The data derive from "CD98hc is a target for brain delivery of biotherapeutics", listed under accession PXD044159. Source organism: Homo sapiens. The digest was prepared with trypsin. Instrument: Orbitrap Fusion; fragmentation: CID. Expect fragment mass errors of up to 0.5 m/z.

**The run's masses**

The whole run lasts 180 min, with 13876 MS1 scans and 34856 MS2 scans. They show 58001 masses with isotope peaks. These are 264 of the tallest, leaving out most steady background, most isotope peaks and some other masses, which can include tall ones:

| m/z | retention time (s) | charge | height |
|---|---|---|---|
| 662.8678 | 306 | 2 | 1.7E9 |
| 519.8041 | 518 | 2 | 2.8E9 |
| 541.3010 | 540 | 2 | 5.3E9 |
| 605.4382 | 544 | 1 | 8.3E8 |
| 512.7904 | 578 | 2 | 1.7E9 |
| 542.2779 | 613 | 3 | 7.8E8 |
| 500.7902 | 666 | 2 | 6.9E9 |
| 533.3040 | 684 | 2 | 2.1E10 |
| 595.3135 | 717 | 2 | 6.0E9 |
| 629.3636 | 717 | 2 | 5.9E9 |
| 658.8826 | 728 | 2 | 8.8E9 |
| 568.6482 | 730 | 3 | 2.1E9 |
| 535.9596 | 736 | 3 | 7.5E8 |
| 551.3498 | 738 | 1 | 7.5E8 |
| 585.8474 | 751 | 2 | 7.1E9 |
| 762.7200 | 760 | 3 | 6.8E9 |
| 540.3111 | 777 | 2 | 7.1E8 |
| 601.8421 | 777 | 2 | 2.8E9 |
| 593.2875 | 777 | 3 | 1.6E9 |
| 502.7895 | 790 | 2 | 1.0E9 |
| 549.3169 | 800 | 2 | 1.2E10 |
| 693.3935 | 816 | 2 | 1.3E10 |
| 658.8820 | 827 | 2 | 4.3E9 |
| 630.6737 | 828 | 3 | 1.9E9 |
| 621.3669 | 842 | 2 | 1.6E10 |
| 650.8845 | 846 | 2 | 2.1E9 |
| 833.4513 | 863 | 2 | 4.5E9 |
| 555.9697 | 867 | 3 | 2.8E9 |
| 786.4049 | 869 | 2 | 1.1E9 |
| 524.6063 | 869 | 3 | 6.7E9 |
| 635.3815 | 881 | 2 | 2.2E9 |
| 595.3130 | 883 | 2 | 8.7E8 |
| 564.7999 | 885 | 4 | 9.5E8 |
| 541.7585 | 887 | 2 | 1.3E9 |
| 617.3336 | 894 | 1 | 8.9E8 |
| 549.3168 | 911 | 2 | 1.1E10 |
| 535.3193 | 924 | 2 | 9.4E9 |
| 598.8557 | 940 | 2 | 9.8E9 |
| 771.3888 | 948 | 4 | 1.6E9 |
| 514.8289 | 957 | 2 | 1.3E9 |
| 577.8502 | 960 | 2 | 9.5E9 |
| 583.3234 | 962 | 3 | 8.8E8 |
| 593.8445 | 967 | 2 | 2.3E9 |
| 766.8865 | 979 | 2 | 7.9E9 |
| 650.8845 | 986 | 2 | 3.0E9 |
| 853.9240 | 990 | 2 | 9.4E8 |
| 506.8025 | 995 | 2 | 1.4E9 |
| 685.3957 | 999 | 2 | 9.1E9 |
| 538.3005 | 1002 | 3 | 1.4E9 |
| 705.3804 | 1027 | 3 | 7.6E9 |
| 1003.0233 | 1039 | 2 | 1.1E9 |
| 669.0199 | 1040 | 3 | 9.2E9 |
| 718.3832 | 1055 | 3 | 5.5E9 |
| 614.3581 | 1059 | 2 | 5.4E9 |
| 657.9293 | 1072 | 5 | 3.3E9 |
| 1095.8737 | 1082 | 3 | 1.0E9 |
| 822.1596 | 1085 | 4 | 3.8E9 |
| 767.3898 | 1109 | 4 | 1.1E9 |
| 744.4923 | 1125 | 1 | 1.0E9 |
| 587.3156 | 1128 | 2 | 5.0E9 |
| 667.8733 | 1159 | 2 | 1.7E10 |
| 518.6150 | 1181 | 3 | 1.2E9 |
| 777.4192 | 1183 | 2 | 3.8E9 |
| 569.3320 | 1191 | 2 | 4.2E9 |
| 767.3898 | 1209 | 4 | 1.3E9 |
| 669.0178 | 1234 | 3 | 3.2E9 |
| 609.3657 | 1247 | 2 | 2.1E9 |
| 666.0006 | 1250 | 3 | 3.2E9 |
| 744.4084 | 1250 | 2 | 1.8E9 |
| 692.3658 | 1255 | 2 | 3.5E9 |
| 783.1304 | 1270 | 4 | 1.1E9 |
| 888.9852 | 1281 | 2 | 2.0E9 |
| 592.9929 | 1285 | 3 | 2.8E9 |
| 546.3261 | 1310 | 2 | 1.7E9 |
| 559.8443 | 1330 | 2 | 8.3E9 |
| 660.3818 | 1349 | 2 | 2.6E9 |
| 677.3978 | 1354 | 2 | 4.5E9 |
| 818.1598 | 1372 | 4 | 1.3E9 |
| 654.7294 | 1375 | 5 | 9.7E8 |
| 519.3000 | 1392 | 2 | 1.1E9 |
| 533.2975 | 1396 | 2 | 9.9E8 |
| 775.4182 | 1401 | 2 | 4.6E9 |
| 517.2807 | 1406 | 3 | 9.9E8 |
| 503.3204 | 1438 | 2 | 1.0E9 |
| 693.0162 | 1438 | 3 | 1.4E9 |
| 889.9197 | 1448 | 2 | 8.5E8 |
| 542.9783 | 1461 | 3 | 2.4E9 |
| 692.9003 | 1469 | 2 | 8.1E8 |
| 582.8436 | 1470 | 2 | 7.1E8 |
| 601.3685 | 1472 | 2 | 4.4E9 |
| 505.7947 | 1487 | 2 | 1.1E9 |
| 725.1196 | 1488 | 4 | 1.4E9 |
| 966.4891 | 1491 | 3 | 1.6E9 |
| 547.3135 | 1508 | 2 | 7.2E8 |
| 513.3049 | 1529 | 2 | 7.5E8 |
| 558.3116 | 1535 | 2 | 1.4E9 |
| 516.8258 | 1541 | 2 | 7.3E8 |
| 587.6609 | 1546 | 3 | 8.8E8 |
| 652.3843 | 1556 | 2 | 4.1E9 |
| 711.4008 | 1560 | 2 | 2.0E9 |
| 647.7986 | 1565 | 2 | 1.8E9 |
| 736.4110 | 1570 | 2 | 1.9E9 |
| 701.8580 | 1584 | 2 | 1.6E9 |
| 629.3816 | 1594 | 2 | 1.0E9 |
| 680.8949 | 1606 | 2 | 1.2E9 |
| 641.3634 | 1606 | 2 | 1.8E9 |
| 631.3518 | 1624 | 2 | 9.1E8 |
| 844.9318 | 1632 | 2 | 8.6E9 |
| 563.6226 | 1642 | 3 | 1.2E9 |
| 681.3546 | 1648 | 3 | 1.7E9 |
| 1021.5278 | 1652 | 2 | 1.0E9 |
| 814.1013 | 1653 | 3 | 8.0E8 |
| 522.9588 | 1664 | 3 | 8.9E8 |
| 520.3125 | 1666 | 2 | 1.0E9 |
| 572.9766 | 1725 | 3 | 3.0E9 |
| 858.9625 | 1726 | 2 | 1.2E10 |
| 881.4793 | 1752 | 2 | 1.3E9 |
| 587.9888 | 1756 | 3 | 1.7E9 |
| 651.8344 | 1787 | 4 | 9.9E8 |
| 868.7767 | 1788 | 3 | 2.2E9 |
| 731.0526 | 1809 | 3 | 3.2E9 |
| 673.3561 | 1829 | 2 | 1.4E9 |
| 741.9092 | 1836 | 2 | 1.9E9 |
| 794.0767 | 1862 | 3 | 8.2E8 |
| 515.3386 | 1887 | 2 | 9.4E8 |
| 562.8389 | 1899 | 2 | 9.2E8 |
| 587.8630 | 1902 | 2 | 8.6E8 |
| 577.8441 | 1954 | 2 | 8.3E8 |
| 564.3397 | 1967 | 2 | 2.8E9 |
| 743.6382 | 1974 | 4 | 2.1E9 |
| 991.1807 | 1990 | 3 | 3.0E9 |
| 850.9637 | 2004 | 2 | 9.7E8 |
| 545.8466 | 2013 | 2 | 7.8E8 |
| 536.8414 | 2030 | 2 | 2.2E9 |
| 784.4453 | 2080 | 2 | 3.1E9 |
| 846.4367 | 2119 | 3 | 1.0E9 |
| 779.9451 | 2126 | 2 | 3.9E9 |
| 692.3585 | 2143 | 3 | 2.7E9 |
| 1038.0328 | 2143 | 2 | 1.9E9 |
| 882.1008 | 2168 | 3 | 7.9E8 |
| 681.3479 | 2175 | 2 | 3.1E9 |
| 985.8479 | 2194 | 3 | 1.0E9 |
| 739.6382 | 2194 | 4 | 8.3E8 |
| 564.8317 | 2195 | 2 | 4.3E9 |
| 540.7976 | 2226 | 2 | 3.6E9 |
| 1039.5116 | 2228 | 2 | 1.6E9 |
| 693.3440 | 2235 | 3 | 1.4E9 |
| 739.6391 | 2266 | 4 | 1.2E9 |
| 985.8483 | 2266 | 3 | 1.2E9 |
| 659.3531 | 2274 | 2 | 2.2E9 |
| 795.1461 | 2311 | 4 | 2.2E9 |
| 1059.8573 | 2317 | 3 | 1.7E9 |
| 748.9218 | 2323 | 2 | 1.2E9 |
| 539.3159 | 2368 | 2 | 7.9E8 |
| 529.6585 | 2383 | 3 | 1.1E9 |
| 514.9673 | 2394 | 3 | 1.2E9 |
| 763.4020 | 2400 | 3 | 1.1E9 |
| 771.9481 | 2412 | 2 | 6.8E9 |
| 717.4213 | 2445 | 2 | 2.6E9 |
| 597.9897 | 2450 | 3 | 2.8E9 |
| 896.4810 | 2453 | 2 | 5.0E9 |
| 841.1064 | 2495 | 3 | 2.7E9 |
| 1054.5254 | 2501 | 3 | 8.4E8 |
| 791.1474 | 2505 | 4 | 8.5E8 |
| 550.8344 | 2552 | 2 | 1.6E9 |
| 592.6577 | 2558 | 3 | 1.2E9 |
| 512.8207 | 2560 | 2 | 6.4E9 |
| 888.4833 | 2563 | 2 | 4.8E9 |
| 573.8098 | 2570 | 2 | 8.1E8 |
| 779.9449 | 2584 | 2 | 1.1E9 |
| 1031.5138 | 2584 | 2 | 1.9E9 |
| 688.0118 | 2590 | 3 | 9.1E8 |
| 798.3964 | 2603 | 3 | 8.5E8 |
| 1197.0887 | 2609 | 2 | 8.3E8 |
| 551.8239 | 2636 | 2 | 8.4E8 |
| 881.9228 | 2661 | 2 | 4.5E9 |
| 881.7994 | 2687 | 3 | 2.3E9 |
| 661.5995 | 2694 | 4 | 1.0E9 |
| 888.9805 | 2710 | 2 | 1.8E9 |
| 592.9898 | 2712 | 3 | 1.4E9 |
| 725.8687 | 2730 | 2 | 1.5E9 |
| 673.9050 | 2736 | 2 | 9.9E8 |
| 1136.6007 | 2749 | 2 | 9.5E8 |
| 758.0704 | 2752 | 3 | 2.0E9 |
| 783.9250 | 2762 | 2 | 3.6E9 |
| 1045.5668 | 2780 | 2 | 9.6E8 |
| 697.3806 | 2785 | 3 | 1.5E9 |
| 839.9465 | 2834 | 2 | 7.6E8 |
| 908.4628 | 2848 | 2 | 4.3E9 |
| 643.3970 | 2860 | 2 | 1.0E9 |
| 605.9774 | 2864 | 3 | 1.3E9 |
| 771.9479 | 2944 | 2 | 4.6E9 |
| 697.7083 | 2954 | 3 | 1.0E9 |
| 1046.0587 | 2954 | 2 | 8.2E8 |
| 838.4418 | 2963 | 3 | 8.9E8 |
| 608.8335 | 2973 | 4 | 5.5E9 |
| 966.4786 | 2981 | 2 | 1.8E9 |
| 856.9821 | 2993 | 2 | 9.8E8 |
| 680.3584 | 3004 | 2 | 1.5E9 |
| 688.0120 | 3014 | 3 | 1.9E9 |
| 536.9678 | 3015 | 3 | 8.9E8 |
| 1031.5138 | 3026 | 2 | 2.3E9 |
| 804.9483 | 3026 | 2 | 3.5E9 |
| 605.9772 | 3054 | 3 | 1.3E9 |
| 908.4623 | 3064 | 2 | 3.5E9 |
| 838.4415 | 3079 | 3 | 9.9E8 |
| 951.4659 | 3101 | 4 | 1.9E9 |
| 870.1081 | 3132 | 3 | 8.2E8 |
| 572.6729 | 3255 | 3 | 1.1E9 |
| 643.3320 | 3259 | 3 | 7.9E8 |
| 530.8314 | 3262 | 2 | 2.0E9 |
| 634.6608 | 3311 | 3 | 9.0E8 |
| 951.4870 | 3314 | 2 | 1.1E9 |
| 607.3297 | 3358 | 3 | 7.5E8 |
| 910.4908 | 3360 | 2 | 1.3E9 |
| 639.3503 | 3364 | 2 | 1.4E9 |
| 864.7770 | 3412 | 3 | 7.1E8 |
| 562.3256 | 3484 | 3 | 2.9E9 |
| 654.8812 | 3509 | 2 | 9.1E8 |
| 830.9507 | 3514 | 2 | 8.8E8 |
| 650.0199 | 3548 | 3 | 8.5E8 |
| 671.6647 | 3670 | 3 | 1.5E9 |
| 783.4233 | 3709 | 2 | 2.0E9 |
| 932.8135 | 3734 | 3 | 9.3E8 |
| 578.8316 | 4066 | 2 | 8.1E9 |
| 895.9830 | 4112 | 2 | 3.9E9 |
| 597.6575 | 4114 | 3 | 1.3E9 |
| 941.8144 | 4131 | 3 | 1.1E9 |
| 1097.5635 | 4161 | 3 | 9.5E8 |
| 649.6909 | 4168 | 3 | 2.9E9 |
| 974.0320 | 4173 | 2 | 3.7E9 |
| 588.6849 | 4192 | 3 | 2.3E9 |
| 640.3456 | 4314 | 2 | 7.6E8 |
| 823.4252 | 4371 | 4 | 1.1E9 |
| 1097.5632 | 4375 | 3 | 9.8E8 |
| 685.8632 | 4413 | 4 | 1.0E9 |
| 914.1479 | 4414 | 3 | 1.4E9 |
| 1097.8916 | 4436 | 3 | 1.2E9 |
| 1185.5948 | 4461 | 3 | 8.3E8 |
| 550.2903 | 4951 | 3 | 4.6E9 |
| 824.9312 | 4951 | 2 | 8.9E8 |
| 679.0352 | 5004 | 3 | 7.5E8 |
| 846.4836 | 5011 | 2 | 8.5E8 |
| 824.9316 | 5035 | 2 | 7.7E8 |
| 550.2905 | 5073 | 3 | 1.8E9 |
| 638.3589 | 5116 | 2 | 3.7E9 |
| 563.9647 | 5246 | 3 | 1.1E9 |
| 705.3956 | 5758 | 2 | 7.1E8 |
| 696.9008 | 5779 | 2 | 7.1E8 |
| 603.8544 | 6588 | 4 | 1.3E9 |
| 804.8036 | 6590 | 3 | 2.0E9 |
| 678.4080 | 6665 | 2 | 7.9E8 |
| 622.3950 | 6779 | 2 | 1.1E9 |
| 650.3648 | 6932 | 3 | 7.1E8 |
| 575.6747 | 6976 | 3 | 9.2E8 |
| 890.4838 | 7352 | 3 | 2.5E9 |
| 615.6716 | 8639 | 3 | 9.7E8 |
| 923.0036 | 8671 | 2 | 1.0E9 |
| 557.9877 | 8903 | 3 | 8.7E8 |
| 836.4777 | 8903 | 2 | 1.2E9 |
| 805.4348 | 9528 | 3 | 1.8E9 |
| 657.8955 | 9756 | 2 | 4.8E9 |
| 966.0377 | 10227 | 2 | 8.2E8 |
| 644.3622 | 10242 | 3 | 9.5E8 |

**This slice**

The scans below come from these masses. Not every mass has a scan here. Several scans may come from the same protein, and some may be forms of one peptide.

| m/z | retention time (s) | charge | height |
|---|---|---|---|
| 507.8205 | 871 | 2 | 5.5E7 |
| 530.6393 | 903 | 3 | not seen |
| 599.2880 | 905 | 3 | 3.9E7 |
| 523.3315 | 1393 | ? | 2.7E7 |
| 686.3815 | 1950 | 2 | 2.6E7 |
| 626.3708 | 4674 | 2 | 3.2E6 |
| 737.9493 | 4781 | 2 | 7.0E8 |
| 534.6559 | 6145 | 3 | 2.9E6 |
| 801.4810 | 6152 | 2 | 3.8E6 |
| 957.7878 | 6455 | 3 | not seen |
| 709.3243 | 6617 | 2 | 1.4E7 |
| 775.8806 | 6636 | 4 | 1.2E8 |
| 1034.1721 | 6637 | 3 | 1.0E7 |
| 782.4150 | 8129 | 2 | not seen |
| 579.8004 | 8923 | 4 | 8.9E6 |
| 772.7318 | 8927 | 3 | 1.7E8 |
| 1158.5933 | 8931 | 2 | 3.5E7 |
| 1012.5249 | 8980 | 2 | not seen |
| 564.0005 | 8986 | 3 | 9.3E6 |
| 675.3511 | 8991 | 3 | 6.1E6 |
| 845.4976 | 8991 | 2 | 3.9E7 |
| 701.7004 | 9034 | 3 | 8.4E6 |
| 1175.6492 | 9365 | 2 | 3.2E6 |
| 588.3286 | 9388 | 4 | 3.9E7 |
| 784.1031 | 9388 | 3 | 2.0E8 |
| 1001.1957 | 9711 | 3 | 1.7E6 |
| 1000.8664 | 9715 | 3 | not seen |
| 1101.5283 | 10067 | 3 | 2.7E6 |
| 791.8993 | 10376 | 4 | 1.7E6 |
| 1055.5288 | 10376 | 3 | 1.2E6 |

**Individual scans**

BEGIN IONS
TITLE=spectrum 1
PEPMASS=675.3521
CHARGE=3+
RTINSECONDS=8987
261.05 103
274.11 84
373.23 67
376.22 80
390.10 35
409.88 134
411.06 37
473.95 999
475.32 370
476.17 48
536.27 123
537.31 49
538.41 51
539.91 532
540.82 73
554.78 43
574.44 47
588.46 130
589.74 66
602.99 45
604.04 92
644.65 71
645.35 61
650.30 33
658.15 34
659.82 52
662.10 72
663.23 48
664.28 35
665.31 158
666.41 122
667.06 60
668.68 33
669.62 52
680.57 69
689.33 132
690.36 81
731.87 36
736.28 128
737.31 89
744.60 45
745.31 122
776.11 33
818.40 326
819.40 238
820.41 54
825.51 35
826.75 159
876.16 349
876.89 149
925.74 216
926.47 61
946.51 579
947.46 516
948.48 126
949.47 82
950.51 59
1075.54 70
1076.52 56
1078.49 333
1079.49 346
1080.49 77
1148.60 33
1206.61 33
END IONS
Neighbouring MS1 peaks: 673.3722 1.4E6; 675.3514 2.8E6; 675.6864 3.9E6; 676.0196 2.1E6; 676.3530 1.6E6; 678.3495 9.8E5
Putative peptide: [TMT6plex]-VTC[Carbamidomethyl]VEMEPLAEYVVR (prob. 99%)
Peak labels: y8²⁺ at 473.95; y8 at 946.51; b7²⁺ at 539.91; b6²⁺ at 475.32; b13²⁺ at 876.16; b7 at 1078.49; b5 at 818.40; b14²⁺ at 925.74; b12²⁺ at 826.75; y5 at 665.31; b5²⁺ at 409.88; b4 at 689.33; b8²⁺ at 588.46; y6 at 736.28; y4 at 536.27; b11²⁺ at 745.31; y10²⁺ at 604.04; y2 at 274.11; y9 at 1075.54; y3 at 373.23; y9+i at 1076.52; y9²⁺ at 538.41; y4+i at 537.31; y10 at 1206.61

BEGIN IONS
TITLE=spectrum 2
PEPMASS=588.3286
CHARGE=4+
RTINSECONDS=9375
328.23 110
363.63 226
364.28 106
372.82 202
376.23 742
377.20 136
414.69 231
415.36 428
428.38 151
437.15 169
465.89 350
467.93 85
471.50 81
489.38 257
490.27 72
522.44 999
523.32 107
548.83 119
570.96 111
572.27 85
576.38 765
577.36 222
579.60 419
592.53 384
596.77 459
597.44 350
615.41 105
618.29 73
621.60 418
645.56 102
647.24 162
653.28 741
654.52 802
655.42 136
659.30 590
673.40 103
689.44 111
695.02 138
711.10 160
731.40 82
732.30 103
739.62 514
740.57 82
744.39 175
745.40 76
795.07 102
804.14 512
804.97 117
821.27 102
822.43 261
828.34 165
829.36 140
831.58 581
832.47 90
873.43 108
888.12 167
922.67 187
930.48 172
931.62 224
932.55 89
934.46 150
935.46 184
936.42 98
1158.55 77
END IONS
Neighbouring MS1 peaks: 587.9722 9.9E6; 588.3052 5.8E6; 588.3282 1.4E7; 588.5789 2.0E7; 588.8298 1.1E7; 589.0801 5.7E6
Putative peptide: [TMT6plex]-ITQTAEGLDPENYLSIK[TMT6plex] (prob. 99%)
Peak labels: b8²⁺ at 522.44; y9²⁺ at 654.52; y3 at 576.38; y1 at 376.23; b13²⁺ at 831.58; y11²⁺ at 739.62; y12²⁺ at 804.14; y8²⁺ at 596.77; b9²⁺ at 579.60; b13-H2O²⁺ at 822.43; y2 at 489.38; b15²⁺ at 931.62; y3+i at 577.36; b15-H2O²⁺ at 922.67; b5 at 744.39; b7 at 930.48; b14²⁺ at 888.12; y10²⁺ at 711.10; y1+i at 377.20; y4 at 689.44; b9-H2O²⁺ at 570.96; b6 at 873.43; b4 at 673.40; b3 at 572.27; b9 at 1158.55; b5+i at 745.40; y2+i at 490.27

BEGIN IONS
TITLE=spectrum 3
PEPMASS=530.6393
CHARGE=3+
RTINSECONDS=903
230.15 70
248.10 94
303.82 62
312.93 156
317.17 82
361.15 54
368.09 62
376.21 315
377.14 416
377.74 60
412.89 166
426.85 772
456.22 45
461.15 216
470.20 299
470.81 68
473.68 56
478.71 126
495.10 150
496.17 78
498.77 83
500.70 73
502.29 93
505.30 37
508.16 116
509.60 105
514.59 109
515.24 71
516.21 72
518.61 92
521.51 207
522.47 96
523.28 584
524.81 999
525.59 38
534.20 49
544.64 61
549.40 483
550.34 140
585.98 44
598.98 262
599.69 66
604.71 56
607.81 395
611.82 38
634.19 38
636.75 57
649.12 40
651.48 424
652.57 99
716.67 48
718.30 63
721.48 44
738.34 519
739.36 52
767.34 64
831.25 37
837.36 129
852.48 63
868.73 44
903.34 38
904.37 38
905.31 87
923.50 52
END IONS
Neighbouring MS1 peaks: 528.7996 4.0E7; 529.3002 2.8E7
Putative peptide: [TMT6plex]-KHEEVSQFK[TMT6plex] (prob. 80%) or K[TMT6plex]HEEVSQFK[TMT6plex] (prob. 15%)
The peaks do not settle the modification site.
Peak labels for the first candidate: precursor-H2O³⁺ at 524.81; b5²⁺ at 426.85; y2 at 523.28; y4 at 738.34; y3 at 651.48; b4²⁺ at 377.14; b8²⁺ at 607.81; y1 at 376.21; b6²⁺ at 470.20; b8-H2O²⁺ at 598.98; b6-H2O²⁺ at 461.15; b3²⁺ at 312.93; y5 at 837.36; y3+i at 652.57; b2²⁺ at 248.10; b5 at 852.48; y4+i at 739.36; b7²⁺ at 534.20; y2-H2O at 505.30

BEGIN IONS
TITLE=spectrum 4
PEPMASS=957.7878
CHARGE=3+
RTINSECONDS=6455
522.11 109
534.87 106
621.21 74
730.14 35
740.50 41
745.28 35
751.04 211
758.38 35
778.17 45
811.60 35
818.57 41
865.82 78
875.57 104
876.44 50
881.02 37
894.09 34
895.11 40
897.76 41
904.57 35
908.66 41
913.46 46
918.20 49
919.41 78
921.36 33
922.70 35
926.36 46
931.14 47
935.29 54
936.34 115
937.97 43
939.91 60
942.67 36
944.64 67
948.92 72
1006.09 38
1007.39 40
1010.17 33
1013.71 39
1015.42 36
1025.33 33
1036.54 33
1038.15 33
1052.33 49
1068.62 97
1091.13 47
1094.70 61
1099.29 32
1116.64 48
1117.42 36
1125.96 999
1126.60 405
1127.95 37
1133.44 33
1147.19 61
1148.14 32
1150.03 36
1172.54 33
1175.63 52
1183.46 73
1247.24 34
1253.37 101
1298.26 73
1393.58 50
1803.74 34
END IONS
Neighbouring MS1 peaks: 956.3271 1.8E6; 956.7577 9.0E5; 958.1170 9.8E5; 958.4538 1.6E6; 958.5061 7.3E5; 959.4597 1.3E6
Putative peptide: DDQYVPQC[Carbamidomethyl]DDLGHFIPLQC[Carbamidomethyl]HGK[TMT6plex] (prob. 90%)
Peak labels: y17²⁺ at 1125.96; y17³⁺ at 751.04; b4 at 522.11; y7²⁺ at 534.87; y7 at 1068.62; b5 at 621.21; y18²⁺ at 1175.63; y12²⁺ at 818.57; b17²⁺ at 1007.39; y15²⁺ at 1013.71; b15 at 1803.74

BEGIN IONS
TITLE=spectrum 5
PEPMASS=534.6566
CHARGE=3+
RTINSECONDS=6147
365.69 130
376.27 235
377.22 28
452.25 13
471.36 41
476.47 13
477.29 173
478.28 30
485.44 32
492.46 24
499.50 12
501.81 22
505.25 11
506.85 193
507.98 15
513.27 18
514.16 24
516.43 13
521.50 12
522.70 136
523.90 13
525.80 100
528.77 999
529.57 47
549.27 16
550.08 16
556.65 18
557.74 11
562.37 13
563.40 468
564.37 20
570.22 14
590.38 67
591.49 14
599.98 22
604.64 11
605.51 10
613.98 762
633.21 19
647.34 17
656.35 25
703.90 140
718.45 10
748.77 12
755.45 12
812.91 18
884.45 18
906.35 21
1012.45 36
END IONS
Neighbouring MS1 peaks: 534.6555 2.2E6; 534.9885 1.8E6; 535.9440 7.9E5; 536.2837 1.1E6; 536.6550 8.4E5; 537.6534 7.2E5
Putative peptide: [TMT6plex]-VEPSLEGALTK[TMT6plex] (prob. 99%)
Peak labels: precursor-H2O³⁺ at 528.77; b10²⁺ at 613.98; b9²⁺ at 563.40; y1 at 376.27; b8²⁺ at 506.85; y2 at 477.29; y3 at 590.38; b7²⁺ at 471.36; b8 at 1012.45; y2+i at 478.28; y1+i at 377.22; y3+i at 591.49

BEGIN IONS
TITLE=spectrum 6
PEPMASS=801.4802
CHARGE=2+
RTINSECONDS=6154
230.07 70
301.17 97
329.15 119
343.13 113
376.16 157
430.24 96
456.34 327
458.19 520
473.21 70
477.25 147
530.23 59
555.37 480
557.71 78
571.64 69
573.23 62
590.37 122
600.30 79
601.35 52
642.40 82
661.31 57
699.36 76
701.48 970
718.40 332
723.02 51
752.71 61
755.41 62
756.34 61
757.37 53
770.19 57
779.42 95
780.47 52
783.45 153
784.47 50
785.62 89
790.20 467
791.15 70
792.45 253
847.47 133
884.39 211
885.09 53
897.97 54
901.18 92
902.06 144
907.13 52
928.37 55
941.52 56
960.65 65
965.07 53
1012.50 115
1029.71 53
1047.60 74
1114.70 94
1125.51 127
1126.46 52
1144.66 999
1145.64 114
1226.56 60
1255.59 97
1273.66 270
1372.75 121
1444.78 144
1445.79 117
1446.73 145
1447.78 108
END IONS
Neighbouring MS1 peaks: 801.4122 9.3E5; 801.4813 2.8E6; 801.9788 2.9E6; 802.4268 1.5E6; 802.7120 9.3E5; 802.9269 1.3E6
Same neutral mass as scan 5, at another charge and at about the same time. The peaks in common include scan 5's b8, y1, y2 and y3.
Putative peptide: [TMT6plex]-VEPSLEGALTK[TMT6plex] (prob. 99%)
Peak labels: y9 at 1144.66; b2 at 458.19; b3 at 555.37; y5 at 718.40; y10 at 1273.66; precursor-H2O²⁺ at 792.45; b6 at 884.39; y1 at 376.16; y2 at 477.25; y6 at 847.47; b9 at 1125.51; y3 at 590.37; b1 at 329.15; b8 at 1012.50; y9+i at 1145.64; y10-H2O at 1255.59; a1 at 301.17; a2 at 430.24; b4 at 642.40; y8 at 1047.60; y7 at 960.65; b5 at 755.41; b10 at 1226.56; y4 at 661.31; b7 at 941.52; b9+i at 1126.46

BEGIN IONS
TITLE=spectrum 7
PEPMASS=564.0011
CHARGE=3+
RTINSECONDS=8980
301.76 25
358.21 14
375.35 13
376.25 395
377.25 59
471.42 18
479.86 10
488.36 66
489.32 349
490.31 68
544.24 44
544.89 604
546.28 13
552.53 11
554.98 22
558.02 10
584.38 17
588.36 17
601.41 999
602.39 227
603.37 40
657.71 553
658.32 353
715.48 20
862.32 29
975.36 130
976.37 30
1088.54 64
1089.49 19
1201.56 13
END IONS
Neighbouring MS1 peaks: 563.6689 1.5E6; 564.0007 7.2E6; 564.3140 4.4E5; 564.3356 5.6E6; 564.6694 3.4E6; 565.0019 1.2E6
Putative peptide: [TMT6plex]-IC[Carbamidomethyl]DDELILIK[TMT6plex] (prob. 90%) or [TMT6plex]-MLEEEILNLK[TMT6plex] (prob. 5%)
More than one sequence is compatible with the scan.
Peak labels for the first candidate: b8²⁺ at 601.41; b7²⁺ at 544.89; b9²⁺ at 657.71; y1 at 376.25; y2 at 489.32; y3 at 602.39; b6 at 975.36; y2+i at 490.31; b6²⁺ at 488.36; b7 at 1088.54; y1+i at 377.25; y3+i at 603.37; b6+i at 976.37; b5 at 862.32; y3²⁺ at 301.76; y4 at 715.48; b7+i at 1089.49; b8 at 1201.56

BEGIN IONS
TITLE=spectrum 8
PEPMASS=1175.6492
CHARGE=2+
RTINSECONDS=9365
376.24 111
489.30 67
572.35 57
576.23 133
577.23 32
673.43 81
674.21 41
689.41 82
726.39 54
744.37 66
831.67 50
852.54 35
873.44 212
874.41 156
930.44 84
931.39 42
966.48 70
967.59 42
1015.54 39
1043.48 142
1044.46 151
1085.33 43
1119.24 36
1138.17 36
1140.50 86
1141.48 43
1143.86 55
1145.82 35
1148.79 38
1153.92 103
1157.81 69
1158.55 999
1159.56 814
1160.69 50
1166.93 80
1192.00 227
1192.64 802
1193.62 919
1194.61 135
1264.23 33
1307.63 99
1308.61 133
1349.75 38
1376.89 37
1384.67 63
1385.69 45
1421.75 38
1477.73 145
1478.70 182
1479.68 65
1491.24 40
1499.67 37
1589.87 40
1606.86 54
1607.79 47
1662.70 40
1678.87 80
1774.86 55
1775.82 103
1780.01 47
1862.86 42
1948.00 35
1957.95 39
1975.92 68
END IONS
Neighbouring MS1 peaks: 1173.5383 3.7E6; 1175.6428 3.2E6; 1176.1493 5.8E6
The same neutral mass as scan 2, at another charge and at about the same time. Recurring here: scan 2's b5, b6, b7, b9, y1, y2, y3 and y4.
Putative peptide: [TMT6plex]-ITQTAEGLDPENYLSIK[TMT6plex] (prob. 99%)
Peak labels: b9 at 1158.55; b9+i at 1159.56; y8 at 1192.64; b6 at 873.44; y11 at 1477.73; b8 at 1043.48; y3 at 576.23; y1 at 376.24; y9 at 1307.63; b9-H2O at 1140.50; b7 at 930.44; y4 at 689.41; b4 at 673.43; y6 at 966.48; y2 at 489.30; b5 at 744.37; b11 at 1384.67; b3 at 572.35; b14 at 1774.86; y12 at 1606.86; b5-H2O at 726.39; y12+i at 1607.79; b11+i at 1385.69; b7+i at 931.39; y6+i at 967.59; y12-NH3 at 1589.87; b16-NH3 at 1957.95; a8 at 1015.54; y5 at 852.54; y3+i at 577.23

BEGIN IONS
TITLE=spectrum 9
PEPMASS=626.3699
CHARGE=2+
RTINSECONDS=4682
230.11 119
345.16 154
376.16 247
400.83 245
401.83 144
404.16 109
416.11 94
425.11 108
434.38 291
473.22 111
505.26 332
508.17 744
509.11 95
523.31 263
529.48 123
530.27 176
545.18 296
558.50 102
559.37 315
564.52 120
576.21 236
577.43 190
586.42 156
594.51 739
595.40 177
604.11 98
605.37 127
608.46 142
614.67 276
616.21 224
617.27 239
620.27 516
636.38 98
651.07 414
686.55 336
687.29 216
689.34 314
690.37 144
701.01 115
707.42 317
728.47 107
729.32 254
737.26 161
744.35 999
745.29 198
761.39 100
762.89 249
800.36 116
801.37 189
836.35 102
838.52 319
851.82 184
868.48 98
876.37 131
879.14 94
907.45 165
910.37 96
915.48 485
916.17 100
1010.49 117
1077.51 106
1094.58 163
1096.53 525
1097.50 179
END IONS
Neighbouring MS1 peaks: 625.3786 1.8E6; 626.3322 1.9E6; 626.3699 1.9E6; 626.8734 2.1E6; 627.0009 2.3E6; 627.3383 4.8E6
Putative peptide: [TMT6plex]-DAEALFK[TMT6plex] (prob. 90%)
Peak labels: y2-H2O at 505.26; y4 at 707.42; b3 at 545.18; y2 at 523.31; b5 at 729.32; y1 at 376.16; precursor-H2O²⁺ at 617.27; b4 at 616.21; y6 at 907.45; b1 at 345.16; b6 at 876.37; y5 at 836.35; y3 at 636.38; b2 at 416.11

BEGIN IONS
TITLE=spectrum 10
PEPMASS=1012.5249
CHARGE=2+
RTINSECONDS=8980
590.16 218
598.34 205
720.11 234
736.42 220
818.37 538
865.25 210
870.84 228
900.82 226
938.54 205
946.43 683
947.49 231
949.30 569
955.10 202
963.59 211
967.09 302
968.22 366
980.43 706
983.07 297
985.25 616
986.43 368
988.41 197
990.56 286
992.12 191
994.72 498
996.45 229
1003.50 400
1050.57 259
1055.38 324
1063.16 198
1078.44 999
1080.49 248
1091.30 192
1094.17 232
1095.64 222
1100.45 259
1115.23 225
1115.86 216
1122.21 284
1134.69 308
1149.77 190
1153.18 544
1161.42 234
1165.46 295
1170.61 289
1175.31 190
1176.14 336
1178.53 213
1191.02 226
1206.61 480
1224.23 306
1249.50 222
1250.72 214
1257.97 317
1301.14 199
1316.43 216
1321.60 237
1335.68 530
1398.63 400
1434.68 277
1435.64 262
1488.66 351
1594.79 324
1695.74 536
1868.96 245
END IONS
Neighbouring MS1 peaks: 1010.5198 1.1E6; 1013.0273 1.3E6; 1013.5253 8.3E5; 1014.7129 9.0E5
The same neutral mass as scan 1, in a different charge state and at about the same time. Recurring here: scan 1's b5, b7, y6, y8 and y10.
Putative peptide: [TMT6plex]-VTC[Carbamidomethyl]VEMEPLAEYVVR (prob. 99%)
Peak labels: b7 at 1078.44; y8 at 946.43; b6 at 949.30; b5 at 818.37; y14 at 1695.74; y11 at 1335.68; y10 at 1206.61; precursor-H2O²⁺ at 1003.50; b11 at 1488.66; y13 at 1594.79; y12 at 1434.68; y12+i at 1435.64; y8+i at 947.49; y6 at 736.42; b3 at 590.16

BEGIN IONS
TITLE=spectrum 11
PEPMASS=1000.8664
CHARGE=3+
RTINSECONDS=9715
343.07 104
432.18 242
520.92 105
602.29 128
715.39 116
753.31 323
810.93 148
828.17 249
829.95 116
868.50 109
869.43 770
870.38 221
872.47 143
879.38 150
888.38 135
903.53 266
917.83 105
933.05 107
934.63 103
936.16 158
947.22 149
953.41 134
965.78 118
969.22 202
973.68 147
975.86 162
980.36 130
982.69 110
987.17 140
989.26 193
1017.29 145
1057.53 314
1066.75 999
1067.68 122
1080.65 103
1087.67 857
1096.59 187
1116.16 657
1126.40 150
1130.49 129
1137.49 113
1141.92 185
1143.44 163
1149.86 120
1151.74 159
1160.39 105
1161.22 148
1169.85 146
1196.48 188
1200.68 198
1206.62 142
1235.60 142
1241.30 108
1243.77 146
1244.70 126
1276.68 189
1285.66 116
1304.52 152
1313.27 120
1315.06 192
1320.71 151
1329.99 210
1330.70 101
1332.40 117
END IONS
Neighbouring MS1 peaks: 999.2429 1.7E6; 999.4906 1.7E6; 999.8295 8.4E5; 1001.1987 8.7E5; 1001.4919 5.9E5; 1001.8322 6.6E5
Putative peptide: [TMT6plex]-LPGAWDPAAHQGGNGVLLEGELIDVSR (prob. 99%)
Peak labels: y21²⁺ at 1066.75; b6 at 869.43; b19²⁺ at 1057.53; b6+i at 870.38; y26²⁺ at 1329.99; b17²⁺ at 936.16; b24²⁺ or y26-H2O²⁺ at 1320.71; b16²⁺ at 879.38; y18²⁺ at 947.22; y11 at 1243.77; b22²⁺ at 1206.62; y8 at 888.38; y10 at 1130.49; y11+i at 1244.70; b15²⁺ at 829.95; y19²⁺ at 982.69

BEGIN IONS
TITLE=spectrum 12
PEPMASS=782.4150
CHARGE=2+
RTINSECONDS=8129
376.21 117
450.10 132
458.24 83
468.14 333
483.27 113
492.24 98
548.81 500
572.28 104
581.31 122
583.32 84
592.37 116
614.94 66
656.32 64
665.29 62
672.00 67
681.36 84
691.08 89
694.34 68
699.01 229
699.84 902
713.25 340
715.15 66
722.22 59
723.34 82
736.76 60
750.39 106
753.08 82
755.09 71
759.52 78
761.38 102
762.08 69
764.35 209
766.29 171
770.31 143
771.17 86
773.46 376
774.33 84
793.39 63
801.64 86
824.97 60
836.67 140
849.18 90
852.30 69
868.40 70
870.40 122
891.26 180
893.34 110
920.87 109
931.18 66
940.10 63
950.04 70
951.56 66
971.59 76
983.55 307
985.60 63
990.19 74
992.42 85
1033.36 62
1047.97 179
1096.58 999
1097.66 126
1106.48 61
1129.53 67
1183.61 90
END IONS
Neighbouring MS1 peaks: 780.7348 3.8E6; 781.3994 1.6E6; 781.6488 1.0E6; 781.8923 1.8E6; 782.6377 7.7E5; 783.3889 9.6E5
Putative peptide: [TMT6plex]-VENPNSLISQSF (prob. 99%)
Peak labels: b8 at 1096.58; precursor-H2O²⁺ at 773.46; y4 at 468.14; b7 at 983.55; y7-NH3 at 764.35; b5-NH3 at 766.29; y4-H2O at 450.10; b8+i at 1097.66; y5 at 581.31; b6 at 870.40; b3 at 572.28; b9 at 1183.61; y9 at 992.42; b2 at 458.24; b6-H2O at 852.30; y6 at 694.34; y10 at 1106.48

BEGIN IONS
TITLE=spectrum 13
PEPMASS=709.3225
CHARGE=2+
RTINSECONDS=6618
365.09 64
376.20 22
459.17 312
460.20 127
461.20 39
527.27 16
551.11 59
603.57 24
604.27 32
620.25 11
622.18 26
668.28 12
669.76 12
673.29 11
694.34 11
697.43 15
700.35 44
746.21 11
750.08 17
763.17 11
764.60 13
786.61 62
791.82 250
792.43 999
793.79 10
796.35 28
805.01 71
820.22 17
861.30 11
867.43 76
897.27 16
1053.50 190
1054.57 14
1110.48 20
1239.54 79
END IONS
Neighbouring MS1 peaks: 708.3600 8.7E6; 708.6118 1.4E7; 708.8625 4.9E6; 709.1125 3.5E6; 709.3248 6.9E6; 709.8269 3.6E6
Putative peptide: [TMT6plex]-YQFQAWGEC[Carbamidomethyl] (prob. 99%)
Peak labels: b6 at 1053.50; b8 at 1239.54; b5 at 867.43; y3 at 365.09; y4 at 551.11; precursor-H2O²⁺ at 700.35; y5-H2O at 604.27; b4 at 796.35; y5 at 622.18; b7 at 1110.48; b6+i at 1054.57; b3 at 668.28

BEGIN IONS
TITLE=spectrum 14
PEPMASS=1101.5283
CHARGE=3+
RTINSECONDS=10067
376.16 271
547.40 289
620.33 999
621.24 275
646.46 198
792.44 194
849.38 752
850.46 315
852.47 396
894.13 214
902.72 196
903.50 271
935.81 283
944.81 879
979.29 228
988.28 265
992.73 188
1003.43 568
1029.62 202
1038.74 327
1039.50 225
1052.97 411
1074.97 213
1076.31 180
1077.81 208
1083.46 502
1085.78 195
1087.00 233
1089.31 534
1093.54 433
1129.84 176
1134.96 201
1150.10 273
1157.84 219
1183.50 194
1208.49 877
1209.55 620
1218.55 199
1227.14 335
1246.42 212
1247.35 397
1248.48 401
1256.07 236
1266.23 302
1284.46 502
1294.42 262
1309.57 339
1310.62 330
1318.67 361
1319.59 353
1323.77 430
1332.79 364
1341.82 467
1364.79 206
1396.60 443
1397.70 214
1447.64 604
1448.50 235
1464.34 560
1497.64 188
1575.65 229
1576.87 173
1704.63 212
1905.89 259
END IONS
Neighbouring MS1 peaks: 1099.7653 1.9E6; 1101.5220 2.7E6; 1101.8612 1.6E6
Putative peptide: [TMT6plex]-GDPFQNDPFAEQQTTSTDPFGGDPFK[TMT6plex] selected as M+1 (prob. 85%)
Peak labels: y3 at 620.33; y9 at 1208.49; y6 at 849.38; y9+i at 1209.55; b11 at 1447.64; b7 at 1003.43; b22²⁺ at 1284.46; b8-NH3 at 1083.46; b23²⁺ at 1341.82; y11 at 1396.60; y8 at 1093.54; b13²⁺ at 852.47; b23-H2O²⁺ at 1332.79; b10 at 1318.67; b10+i at 1319.59; y10 at 1309.57; b20²⁺ at 1227.14; y10+i at 1310.62; y6+i at 850.46; y8²⁺ at 547.40; y3+i at 621.24; y19²⁺ at 1150.10; y1 at 376.16; b15 at 1905.89; b11+i at 1448.50; b12 at 1575.65; b14-H2O²⁺ at 894.13; y11+i at 1397.70; b21-H2O²⁺ at 1246.42; b14²⁺ at 902.72; y5 at 792.44; y12 at 1497.64; y16²⁺ at 992.73

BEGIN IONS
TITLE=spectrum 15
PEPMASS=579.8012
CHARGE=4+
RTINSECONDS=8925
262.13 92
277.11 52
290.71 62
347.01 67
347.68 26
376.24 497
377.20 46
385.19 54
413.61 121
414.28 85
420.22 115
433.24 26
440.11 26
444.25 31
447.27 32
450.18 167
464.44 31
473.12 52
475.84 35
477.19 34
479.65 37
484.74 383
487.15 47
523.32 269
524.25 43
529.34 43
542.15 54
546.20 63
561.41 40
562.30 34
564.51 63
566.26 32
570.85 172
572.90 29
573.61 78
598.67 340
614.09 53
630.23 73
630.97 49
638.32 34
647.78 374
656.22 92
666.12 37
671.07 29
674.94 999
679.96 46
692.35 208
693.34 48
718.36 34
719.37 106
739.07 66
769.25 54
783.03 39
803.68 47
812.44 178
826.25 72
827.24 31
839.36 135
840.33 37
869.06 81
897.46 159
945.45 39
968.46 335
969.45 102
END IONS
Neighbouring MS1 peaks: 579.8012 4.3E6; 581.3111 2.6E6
Putative peptide: [TMT6plex]-ALYDFEPENEGELGFK[TMT6plex] (prob. 99%)
Peak labels: y10²⁺ at 674.94; y1 at 376.24; b6²⁺ at 484.74; b6 at 968.46; y2 at 523.32; b4 at 692.35; b12²⁺ at 812.44; b14²⁺ at 897.46; b5 at 839.36; b5²⁺ at 420.22; b10²⁺ at 719.37; b6+i at 969.45; y2²⁺ at 262.13; b2 at 414.28; b13²⁺ at 869.06; y1+i at 377.20; y2+i at 524.25; b5+i at 840.33

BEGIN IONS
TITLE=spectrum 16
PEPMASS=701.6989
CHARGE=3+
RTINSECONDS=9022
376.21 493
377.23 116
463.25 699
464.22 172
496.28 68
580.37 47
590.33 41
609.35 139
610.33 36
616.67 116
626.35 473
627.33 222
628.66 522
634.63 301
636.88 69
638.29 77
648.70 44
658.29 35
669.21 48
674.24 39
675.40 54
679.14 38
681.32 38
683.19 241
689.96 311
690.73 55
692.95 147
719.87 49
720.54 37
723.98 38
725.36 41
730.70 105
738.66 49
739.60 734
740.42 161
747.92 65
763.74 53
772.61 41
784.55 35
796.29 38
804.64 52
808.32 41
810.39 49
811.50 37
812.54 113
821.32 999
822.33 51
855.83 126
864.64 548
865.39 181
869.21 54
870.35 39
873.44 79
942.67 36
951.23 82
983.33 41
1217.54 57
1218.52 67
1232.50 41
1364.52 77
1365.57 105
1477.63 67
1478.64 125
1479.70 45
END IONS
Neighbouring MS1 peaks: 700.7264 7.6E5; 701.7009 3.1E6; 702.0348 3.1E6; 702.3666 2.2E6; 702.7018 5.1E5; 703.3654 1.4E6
Putative peptide: [TMT6plex]-GEEATWTC[Carbamidomethyl]TVLYSK[TMT6plex] (prob. 65%)
Peak labels: b12²⁺ at 821.32; b11²⁺ or y4 at 739.60; y2 at 463.25; b13²⁺ at 864.64; y1 at 376.21; y3 at 626.35; b10²⁺ at 683.19; y3+i at 627.33; y2+i at 464.22; y3-NH3 at 609.35; b13-H2O²⁺ or b13-NH3²⁺ at 855.83; y1+i at 377.23; b10 at 1364.52; b11 at 1477.63; y3-NH3+i at 610.33

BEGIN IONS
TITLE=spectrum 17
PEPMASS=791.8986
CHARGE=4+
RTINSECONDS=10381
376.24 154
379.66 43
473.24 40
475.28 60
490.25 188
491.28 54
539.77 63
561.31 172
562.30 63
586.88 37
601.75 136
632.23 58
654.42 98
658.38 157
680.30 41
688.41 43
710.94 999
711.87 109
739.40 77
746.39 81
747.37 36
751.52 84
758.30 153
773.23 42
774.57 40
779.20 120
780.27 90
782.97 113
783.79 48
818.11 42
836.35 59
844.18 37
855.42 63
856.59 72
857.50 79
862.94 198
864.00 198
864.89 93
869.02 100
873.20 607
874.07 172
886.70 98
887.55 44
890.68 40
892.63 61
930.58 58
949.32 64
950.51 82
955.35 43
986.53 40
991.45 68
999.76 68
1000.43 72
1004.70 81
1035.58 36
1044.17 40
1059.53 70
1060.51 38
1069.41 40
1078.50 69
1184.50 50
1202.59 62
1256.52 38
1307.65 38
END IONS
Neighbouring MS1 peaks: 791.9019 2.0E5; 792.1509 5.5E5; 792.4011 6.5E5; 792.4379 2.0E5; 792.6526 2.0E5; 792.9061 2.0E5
Putative peptide: [TMT6plex]-GTYEVGLEDNIGSNTEVFTYNAANK[TMT6plex] (prob. 99%)
Peak labels: b11²⁺ at 710.94; y14²⁺ at 873.20; y14-H2O²⁺ at 864.00; y2 at 490.25; y3 at 561.31; y1 at 376.24; b13²⁺ at 782.97; b10²⁺ at 654.42; b17²⁺ at 1004.70; y5 at 746.39; b12²⁺ at 739.40; b8 at 1078.50; y3+i at 562.30; b6 at 836.35; y2+i at 491.28; b4 at 680.30; y16²⁺ at 986.53; y2-NH3 at 473.24; y17²⁺ at 1044.17; y5+i at 747.37

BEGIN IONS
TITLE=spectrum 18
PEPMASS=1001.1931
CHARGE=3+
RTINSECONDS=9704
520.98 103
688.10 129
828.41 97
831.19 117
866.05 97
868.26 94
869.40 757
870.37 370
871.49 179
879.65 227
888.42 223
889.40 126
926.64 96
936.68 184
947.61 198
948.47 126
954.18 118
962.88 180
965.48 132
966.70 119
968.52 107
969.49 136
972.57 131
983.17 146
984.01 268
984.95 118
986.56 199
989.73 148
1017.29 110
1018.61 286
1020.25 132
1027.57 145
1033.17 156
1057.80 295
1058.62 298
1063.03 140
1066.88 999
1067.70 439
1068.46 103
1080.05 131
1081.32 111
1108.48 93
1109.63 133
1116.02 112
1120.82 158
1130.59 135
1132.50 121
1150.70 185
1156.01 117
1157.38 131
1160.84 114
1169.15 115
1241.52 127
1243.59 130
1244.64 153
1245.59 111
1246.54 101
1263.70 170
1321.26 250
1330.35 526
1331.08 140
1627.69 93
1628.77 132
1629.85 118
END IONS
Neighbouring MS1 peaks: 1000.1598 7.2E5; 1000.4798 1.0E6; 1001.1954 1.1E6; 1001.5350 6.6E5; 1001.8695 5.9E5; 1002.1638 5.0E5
Against scan 11, the neutral mass is about 0.98 Da heavier. The peaks in common include scan 11's b19²⁺, y8, y10, y11, y18²⁺, y19²⁺, y21²⁺ and y26²⁺.
Putative peptide: [TMT6plex]-LPGAWDPAAHQGGN[Deamidated]GVLLEGELIDVSR (prob. 75%) or [TMT6plex]-LPGAWDPAAHQ[Deamidated]GGNGVLLEGELIDVSR (prob. 20%)
The peaks do not settle the modification site.
Peak labels for the first candidate: y21²⁺ at 1066.88; b6 at 869.40; y26²⁺ at 1330.35; b6+i at 870.37; b19²⁺ at 1057.80; y20²⁺ at 1018.61; b24²⁺ or y26-H2O²⁺ at 1321.26; y8 at 888.42; y18²⁺ at 947.61; b21²⁺ at 1150.70; b17²⁺ at 936.68; b23²⁺ at 1263.70; y19²⁺ at 983.17; y10 at 1130.59; y16 at 1628.77; y11 at 1243.59; y8+i at 889.40; y16+i at 1629.85; b9 at 1108.48

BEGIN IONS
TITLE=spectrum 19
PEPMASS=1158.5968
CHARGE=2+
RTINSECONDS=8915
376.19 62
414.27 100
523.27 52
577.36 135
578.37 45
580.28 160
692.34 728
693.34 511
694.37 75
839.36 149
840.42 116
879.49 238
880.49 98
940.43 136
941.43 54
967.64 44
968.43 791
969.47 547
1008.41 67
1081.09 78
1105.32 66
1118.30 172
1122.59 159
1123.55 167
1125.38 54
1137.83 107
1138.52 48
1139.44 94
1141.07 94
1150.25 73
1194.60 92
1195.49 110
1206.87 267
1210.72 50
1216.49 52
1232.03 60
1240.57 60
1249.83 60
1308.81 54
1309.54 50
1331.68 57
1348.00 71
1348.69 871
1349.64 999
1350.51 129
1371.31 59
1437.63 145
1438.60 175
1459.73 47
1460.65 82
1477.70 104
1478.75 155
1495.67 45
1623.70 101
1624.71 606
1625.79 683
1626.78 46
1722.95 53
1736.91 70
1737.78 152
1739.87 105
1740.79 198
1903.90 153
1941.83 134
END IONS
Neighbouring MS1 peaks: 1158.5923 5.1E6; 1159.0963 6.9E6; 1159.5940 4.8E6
Same neutral mass as scan 15, in a different charge state and at about the same time. Shared peaks include scan 15's b2, b4, b5, b6, y1 and y2.
Putative peptide: [TMT6plex]-ALYDFEPENEGELGFK[TMT6plex] (prob. 99%)
Peak labels: y10 at 1348.69; b6 at 968.43; b4 at 692.34; y12+i at 1625.79; y12 at 1624.71; b6+i at 969.47; y6 at 879.49; y3 at 580.28; y8 at 1122.59; b5 at 839.36; b10 at 1437.63; a6 at 940.43; b3 at 577.36; y13 at 1739.87; y11 at 1477.70; b12 at 1623.70; b2 at 414.27; y6+i at 880.49; b8 at 1194.60; y11-NH3 at 1460.65; b13 at 1736.91; y1 at 376.19; y10-NH3 at 1331.68; y2 at 523.27; y11-H2O at 1459.73; b3+i at 578.37

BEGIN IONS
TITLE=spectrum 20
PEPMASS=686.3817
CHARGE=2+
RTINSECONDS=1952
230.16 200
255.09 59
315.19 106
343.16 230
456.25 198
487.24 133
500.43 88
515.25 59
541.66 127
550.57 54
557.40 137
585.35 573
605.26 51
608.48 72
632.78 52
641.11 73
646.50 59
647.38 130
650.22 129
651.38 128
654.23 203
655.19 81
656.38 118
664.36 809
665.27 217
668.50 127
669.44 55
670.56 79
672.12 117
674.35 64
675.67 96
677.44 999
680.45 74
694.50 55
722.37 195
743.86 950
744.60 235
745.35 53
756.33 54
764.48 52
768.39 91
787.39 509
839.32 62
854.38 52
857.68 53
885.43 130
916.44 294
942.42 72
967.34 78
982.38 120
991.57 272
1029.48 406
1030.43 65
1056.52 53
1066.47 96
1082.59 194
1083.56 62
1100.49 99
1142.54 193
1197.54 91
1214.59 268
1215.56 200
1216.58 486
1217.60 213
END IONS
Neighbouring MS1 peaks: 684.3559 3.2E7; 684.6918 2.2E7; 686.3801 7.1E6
Putative peptide: [TMT6plex]-LLEHYGGTPR (prob. 99%)
Peak labels: precursor-H2O²⁺ at 677.44; b3 at 585.35; y7 at 787.39; y9 at 1029.48; y8 at 916.44; b1 at 343.16; b2 at 456.25; b4 at 722.37; b8-H2O at 1082.59; a3 at 557.40; y5 at 487.24; b5 at 885.43; y6 at 650.22; a1 at 315.19; b8 at 1100.49; b9 at 1197.54; b7²⁺ at 500.43; b6 at 942.42; y9+i at 1030.43; y2-NH3 at 255.09; y9²⁺ at 515.25; a4 at 694.50

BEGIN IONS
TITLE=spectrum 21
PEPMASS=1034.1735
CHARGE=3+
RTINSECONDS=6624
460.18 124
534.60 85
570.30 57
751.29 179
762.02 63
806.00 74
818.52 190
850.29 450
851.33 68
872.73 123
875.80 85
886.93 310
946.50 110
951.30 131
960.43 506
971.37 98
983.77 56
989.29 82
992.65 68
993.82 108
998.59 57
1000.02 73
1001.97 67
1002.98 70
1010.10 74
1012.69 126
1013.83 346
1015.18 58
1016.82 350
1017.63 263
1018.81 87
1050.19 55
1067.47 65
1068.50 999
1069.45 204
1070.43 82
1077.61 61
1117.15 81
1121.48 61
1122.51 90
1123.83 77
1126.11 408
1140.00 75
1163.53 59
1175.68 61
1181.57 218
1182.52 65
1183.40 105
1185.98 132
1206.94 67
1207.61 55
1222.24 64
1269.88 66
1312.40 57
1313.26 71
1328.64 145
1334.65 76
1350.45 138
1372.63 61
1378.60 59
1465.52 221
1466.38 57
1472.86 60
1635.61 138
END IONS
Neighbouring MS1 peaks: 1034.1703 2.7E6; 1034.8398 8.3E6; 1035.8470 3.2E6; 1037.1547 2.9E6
Compared with scan 4, this peptide measures about 229.16 Da heavier. The peaks in common include that scan's y7, y7²⁺, y15²⁺, y17²⁺ and y18²⁺. Shifted by that mass: that scan's b4 to 751.29, b5 to 850.29.
Putative peptide: [TMT6plex]-DDQYVPQC[Carbamidomethyl]DDLGHFIPLQC[Carbamidomethyl]HGK[TMT6plex] (prob. 99%)
Peak labels: y7 at 1068.50; b14²⁺ at 960.43; b5 at 850.29; y17²⁺ at 1126.11; b15²⁺ at 1016.82; y15²⁺ at 1013.83; b13²⁺ at 886.93; b10 at 1465.52; y8 at 1181.57; y7+i at 1069.45; y12²⁺ or b12²⁺ at 818.52; b4 at 751.29; y9 at 1328.64; b12 at 1635.61; b9 at 1350.45; b18²⁺ at 1185.98; b14-H2O²⁺ at 951.30; b2 at 460.18; y6 at 971.37; b17²⁺ at 1122.51; y7²⁺ at 534.60; y13²⁺ at 875.80; y17-H2O²⁺ at 1117.15; b20²⁺ at 1334.65; b5+i at 851.33; y8+i at 1182.52; y11²⁺ at 762.02; y18²⁺ at 1175.68; y16²⁺ at 1077.61; y21²⁺ at 1378.60; y8-H2O at 1163.53; b10+i at 1466.38; y3 at 570.30

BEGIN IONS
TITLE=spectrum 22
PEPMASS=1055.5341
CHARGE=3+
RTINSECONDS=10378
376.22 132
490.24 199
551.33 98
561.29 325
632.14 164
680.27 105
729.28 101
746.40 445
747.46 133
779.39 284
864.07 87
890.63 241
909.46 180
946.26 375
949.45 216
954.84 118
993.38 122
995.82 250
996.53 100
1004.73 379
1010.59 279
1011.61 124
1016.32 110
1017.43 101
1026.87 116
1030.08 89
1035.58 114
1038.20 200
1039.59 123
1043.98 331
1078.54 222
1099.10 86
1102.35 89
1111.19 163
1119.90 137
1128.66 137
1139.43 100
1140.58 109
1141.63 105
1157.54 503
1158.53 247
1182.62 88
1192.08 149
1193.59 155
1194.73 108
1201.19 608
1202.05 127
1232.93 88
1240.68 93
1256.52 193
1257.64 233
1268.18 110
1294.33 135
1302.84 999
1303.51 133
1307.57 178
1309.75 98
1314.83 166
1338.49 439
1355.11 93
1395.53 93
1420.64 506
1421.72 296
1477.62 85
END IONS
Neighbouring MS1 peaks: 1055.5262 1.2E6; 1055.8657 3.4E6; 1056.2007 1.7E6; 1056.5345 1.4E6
The same neutral mass as scan 17, at another charge and at about the same time. Recurring here: that scan's b4, b8, b17²⁺, y1, y2, y3, y5 and y17²⁺.
Putative peptide: [TMT6plex]-GTYEVGLEDNIGSNTEVFTYNAANK[TMT6plex] (prob. 99%)
Peak labels: b22²⁺ at 1302.84; b20-H2O²⁺ at 1201.19; b11 at 1420.64; y8 at 1157.54; y5 at 746.40; b23²⁺ at 1338.49; b17²⁺ at 1004.73; y17²⁺ at 1043.98; y3 at 561.29; b11+i at 1421.72; b5 at 779.39; y7 at 1010.59; y8+i at 1158.53; b15²⁺ at 890.63; b8 at 1078.54; b7 at 949.45; y2 at 490.24; y9 at 1256.52; y6 at 909.46; b10 or y22²⁺ at 1307.57; b9 or y20²⁺ at 1193.59; b19²⁺ at 1128.66; y5+i at 747.46; y1 at 376.22; y7+i at 1011.61; b16²⁺ at 954.84; b4 at 680.27; b3 at 551.33; y14-H2O²⁺ at 864.07; b12 at 1477.62

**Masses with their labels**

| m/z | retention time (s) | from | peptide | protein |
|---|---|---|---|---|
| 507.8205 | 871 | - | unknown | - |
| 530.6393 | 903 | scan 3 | [TMT6plex]-KHEEVSQFK[TMT6plex] (site uncertain) | ERMN |
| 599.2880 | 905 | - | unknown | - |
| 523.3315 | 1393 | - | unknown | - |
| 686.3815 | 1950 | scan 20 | [TMT6plex]-LLEHYGGTPR | NID2 |
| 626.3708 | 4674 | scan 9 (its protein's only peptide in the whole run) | [TMT6plex]-DAEALFK[TMT6plex] | CASP7 (rests on one peptide) |
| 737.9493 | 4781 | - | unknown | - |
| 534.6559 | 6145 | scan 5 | [TMT6plex]-VEPSLEGALTK[TMT6plex] | ERMN |
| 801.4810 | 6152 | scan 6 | [TMT6plex]-VEPSLEGALTK[TMT6plex] | ERMN |
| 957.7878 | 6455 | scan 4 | DDQYVPQC[Carbamidomethyl]DDLGHFIPLQC[Carbamidomethyl]HGK[TMT6plex] | NID2 |
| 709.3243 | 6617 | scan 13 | [TMT6plex]-YQFQAWGEC[Carbamidomethyl] | PTN |
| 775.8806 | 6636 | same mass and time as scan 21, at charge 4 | [TMT6plex]-DDQYVPQC[Carbamidomethyl]DDLGHFIPLQC[Carbamidomethyl]HGK[TMT6plex] | NID2 |
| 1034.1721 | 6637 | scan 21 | [TMT6plex]-DDQYVPQC[Carbamidomethyl]DDLGHFIPLQC[Carbamidomethyl]HGK[TMT6plex] | NID2 |
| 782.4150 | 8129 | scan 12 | [TMT6plex]-VENPNSLISQSF | ANK3 |
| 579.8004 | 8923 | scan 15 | [TMT6plex]-ALYDFEPENEGELGFK[TMT6plex] | SH3GL2 |
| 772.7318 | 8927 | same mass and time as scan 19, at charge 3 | [TMT6plex]-ALYDFEPENEGELGFK[TMT6plex] | SH3GL2 |
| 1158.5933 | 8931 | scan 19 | [TMT6plex]-ALYDFEPENEGELGFK[TMT6plex] | SH3GL2 |
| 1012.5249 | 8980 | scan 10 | [TMT6plex]-VTC[Carbamidomethyl]VEMEPLAEYVVR | PTPRK |
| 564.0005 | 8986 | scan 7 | [TMT6plex]-IC[Carbamidomethyl]DDELILIK[TMT6plex] | TCP1 |
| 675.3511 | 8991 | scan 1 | [TMT6plex]-VTC[Carbamidomethyl]VEMEPLAEYVVR | PTPRK |
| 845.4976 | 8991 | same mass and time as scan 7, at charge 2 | [TMT6plex]-IC[Carbamidomethyl]DDELILIK[TMT6plex] | TCP1 |
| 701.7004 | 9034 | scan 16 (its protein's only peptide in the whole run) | [TMT6plex]-GEEATWTC[Carbamidomethyl]TVLYSK[TMT6plex] (uncertain) | UTP25, if the peptide is right (rests on one peptide) |
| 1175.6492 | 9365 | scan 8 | [TMT6plex]-ITQTAEGLDPENYLSIK[TMT6plex] | NID2 |
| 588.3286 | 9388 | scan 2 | [TMT6plex]-ITQTAEGLDPENYLSIK[TMT6plex] | NID2 |
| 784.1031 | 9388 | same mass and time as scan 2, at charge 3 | [TMT6plex]-ITQTAEGLDPENYLSIK[TMT6plex] | NID2 |
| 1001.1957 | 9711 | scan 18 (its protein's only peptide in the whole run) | [TMT6plex]-LPGAWDPAAHQGGN[Deamidated]GVLLEGELIDVSR (site uncertain) | ARPIN (rests on one peptide) |
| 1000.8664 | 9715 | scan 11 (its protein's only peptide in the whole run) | [TMT6plex]-LPGAWDPAAHQGGNGVLLEGELIDVSR | ARPIN (rests on one peptide) |
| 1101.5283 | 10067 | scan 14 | [TMT6plex]-GDPFQNDPFAEQQTTSTDPFGGDPFK[TMT6plex] selected as M+1 | EPS15L1 |
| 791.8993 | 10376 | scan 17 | [TMT6plex]-GTYEVGLEDNIGSNTEVFTYNAANK[TMT6plex] | NID2 |
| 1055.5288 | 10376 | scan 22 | [TMT6plex]-GTYEVGLEDNIGSNTEVFTYNAANK[TMT6plex] | NID2 |

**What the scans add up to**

- Scans 2, 4, 8, 17, 20, 21 and 22: 4 peptides of Nidogen-2 (NID2, Q14112). These scans cover residues 461-485, 629-645 and 1026-1057 of its 1375 residues.
- Scans 3, 5 and 6: 2 peptides of Ermin (ERMN, Q8TAM6). These scans cover residues 45-55 and 209-217 of its 284 residues.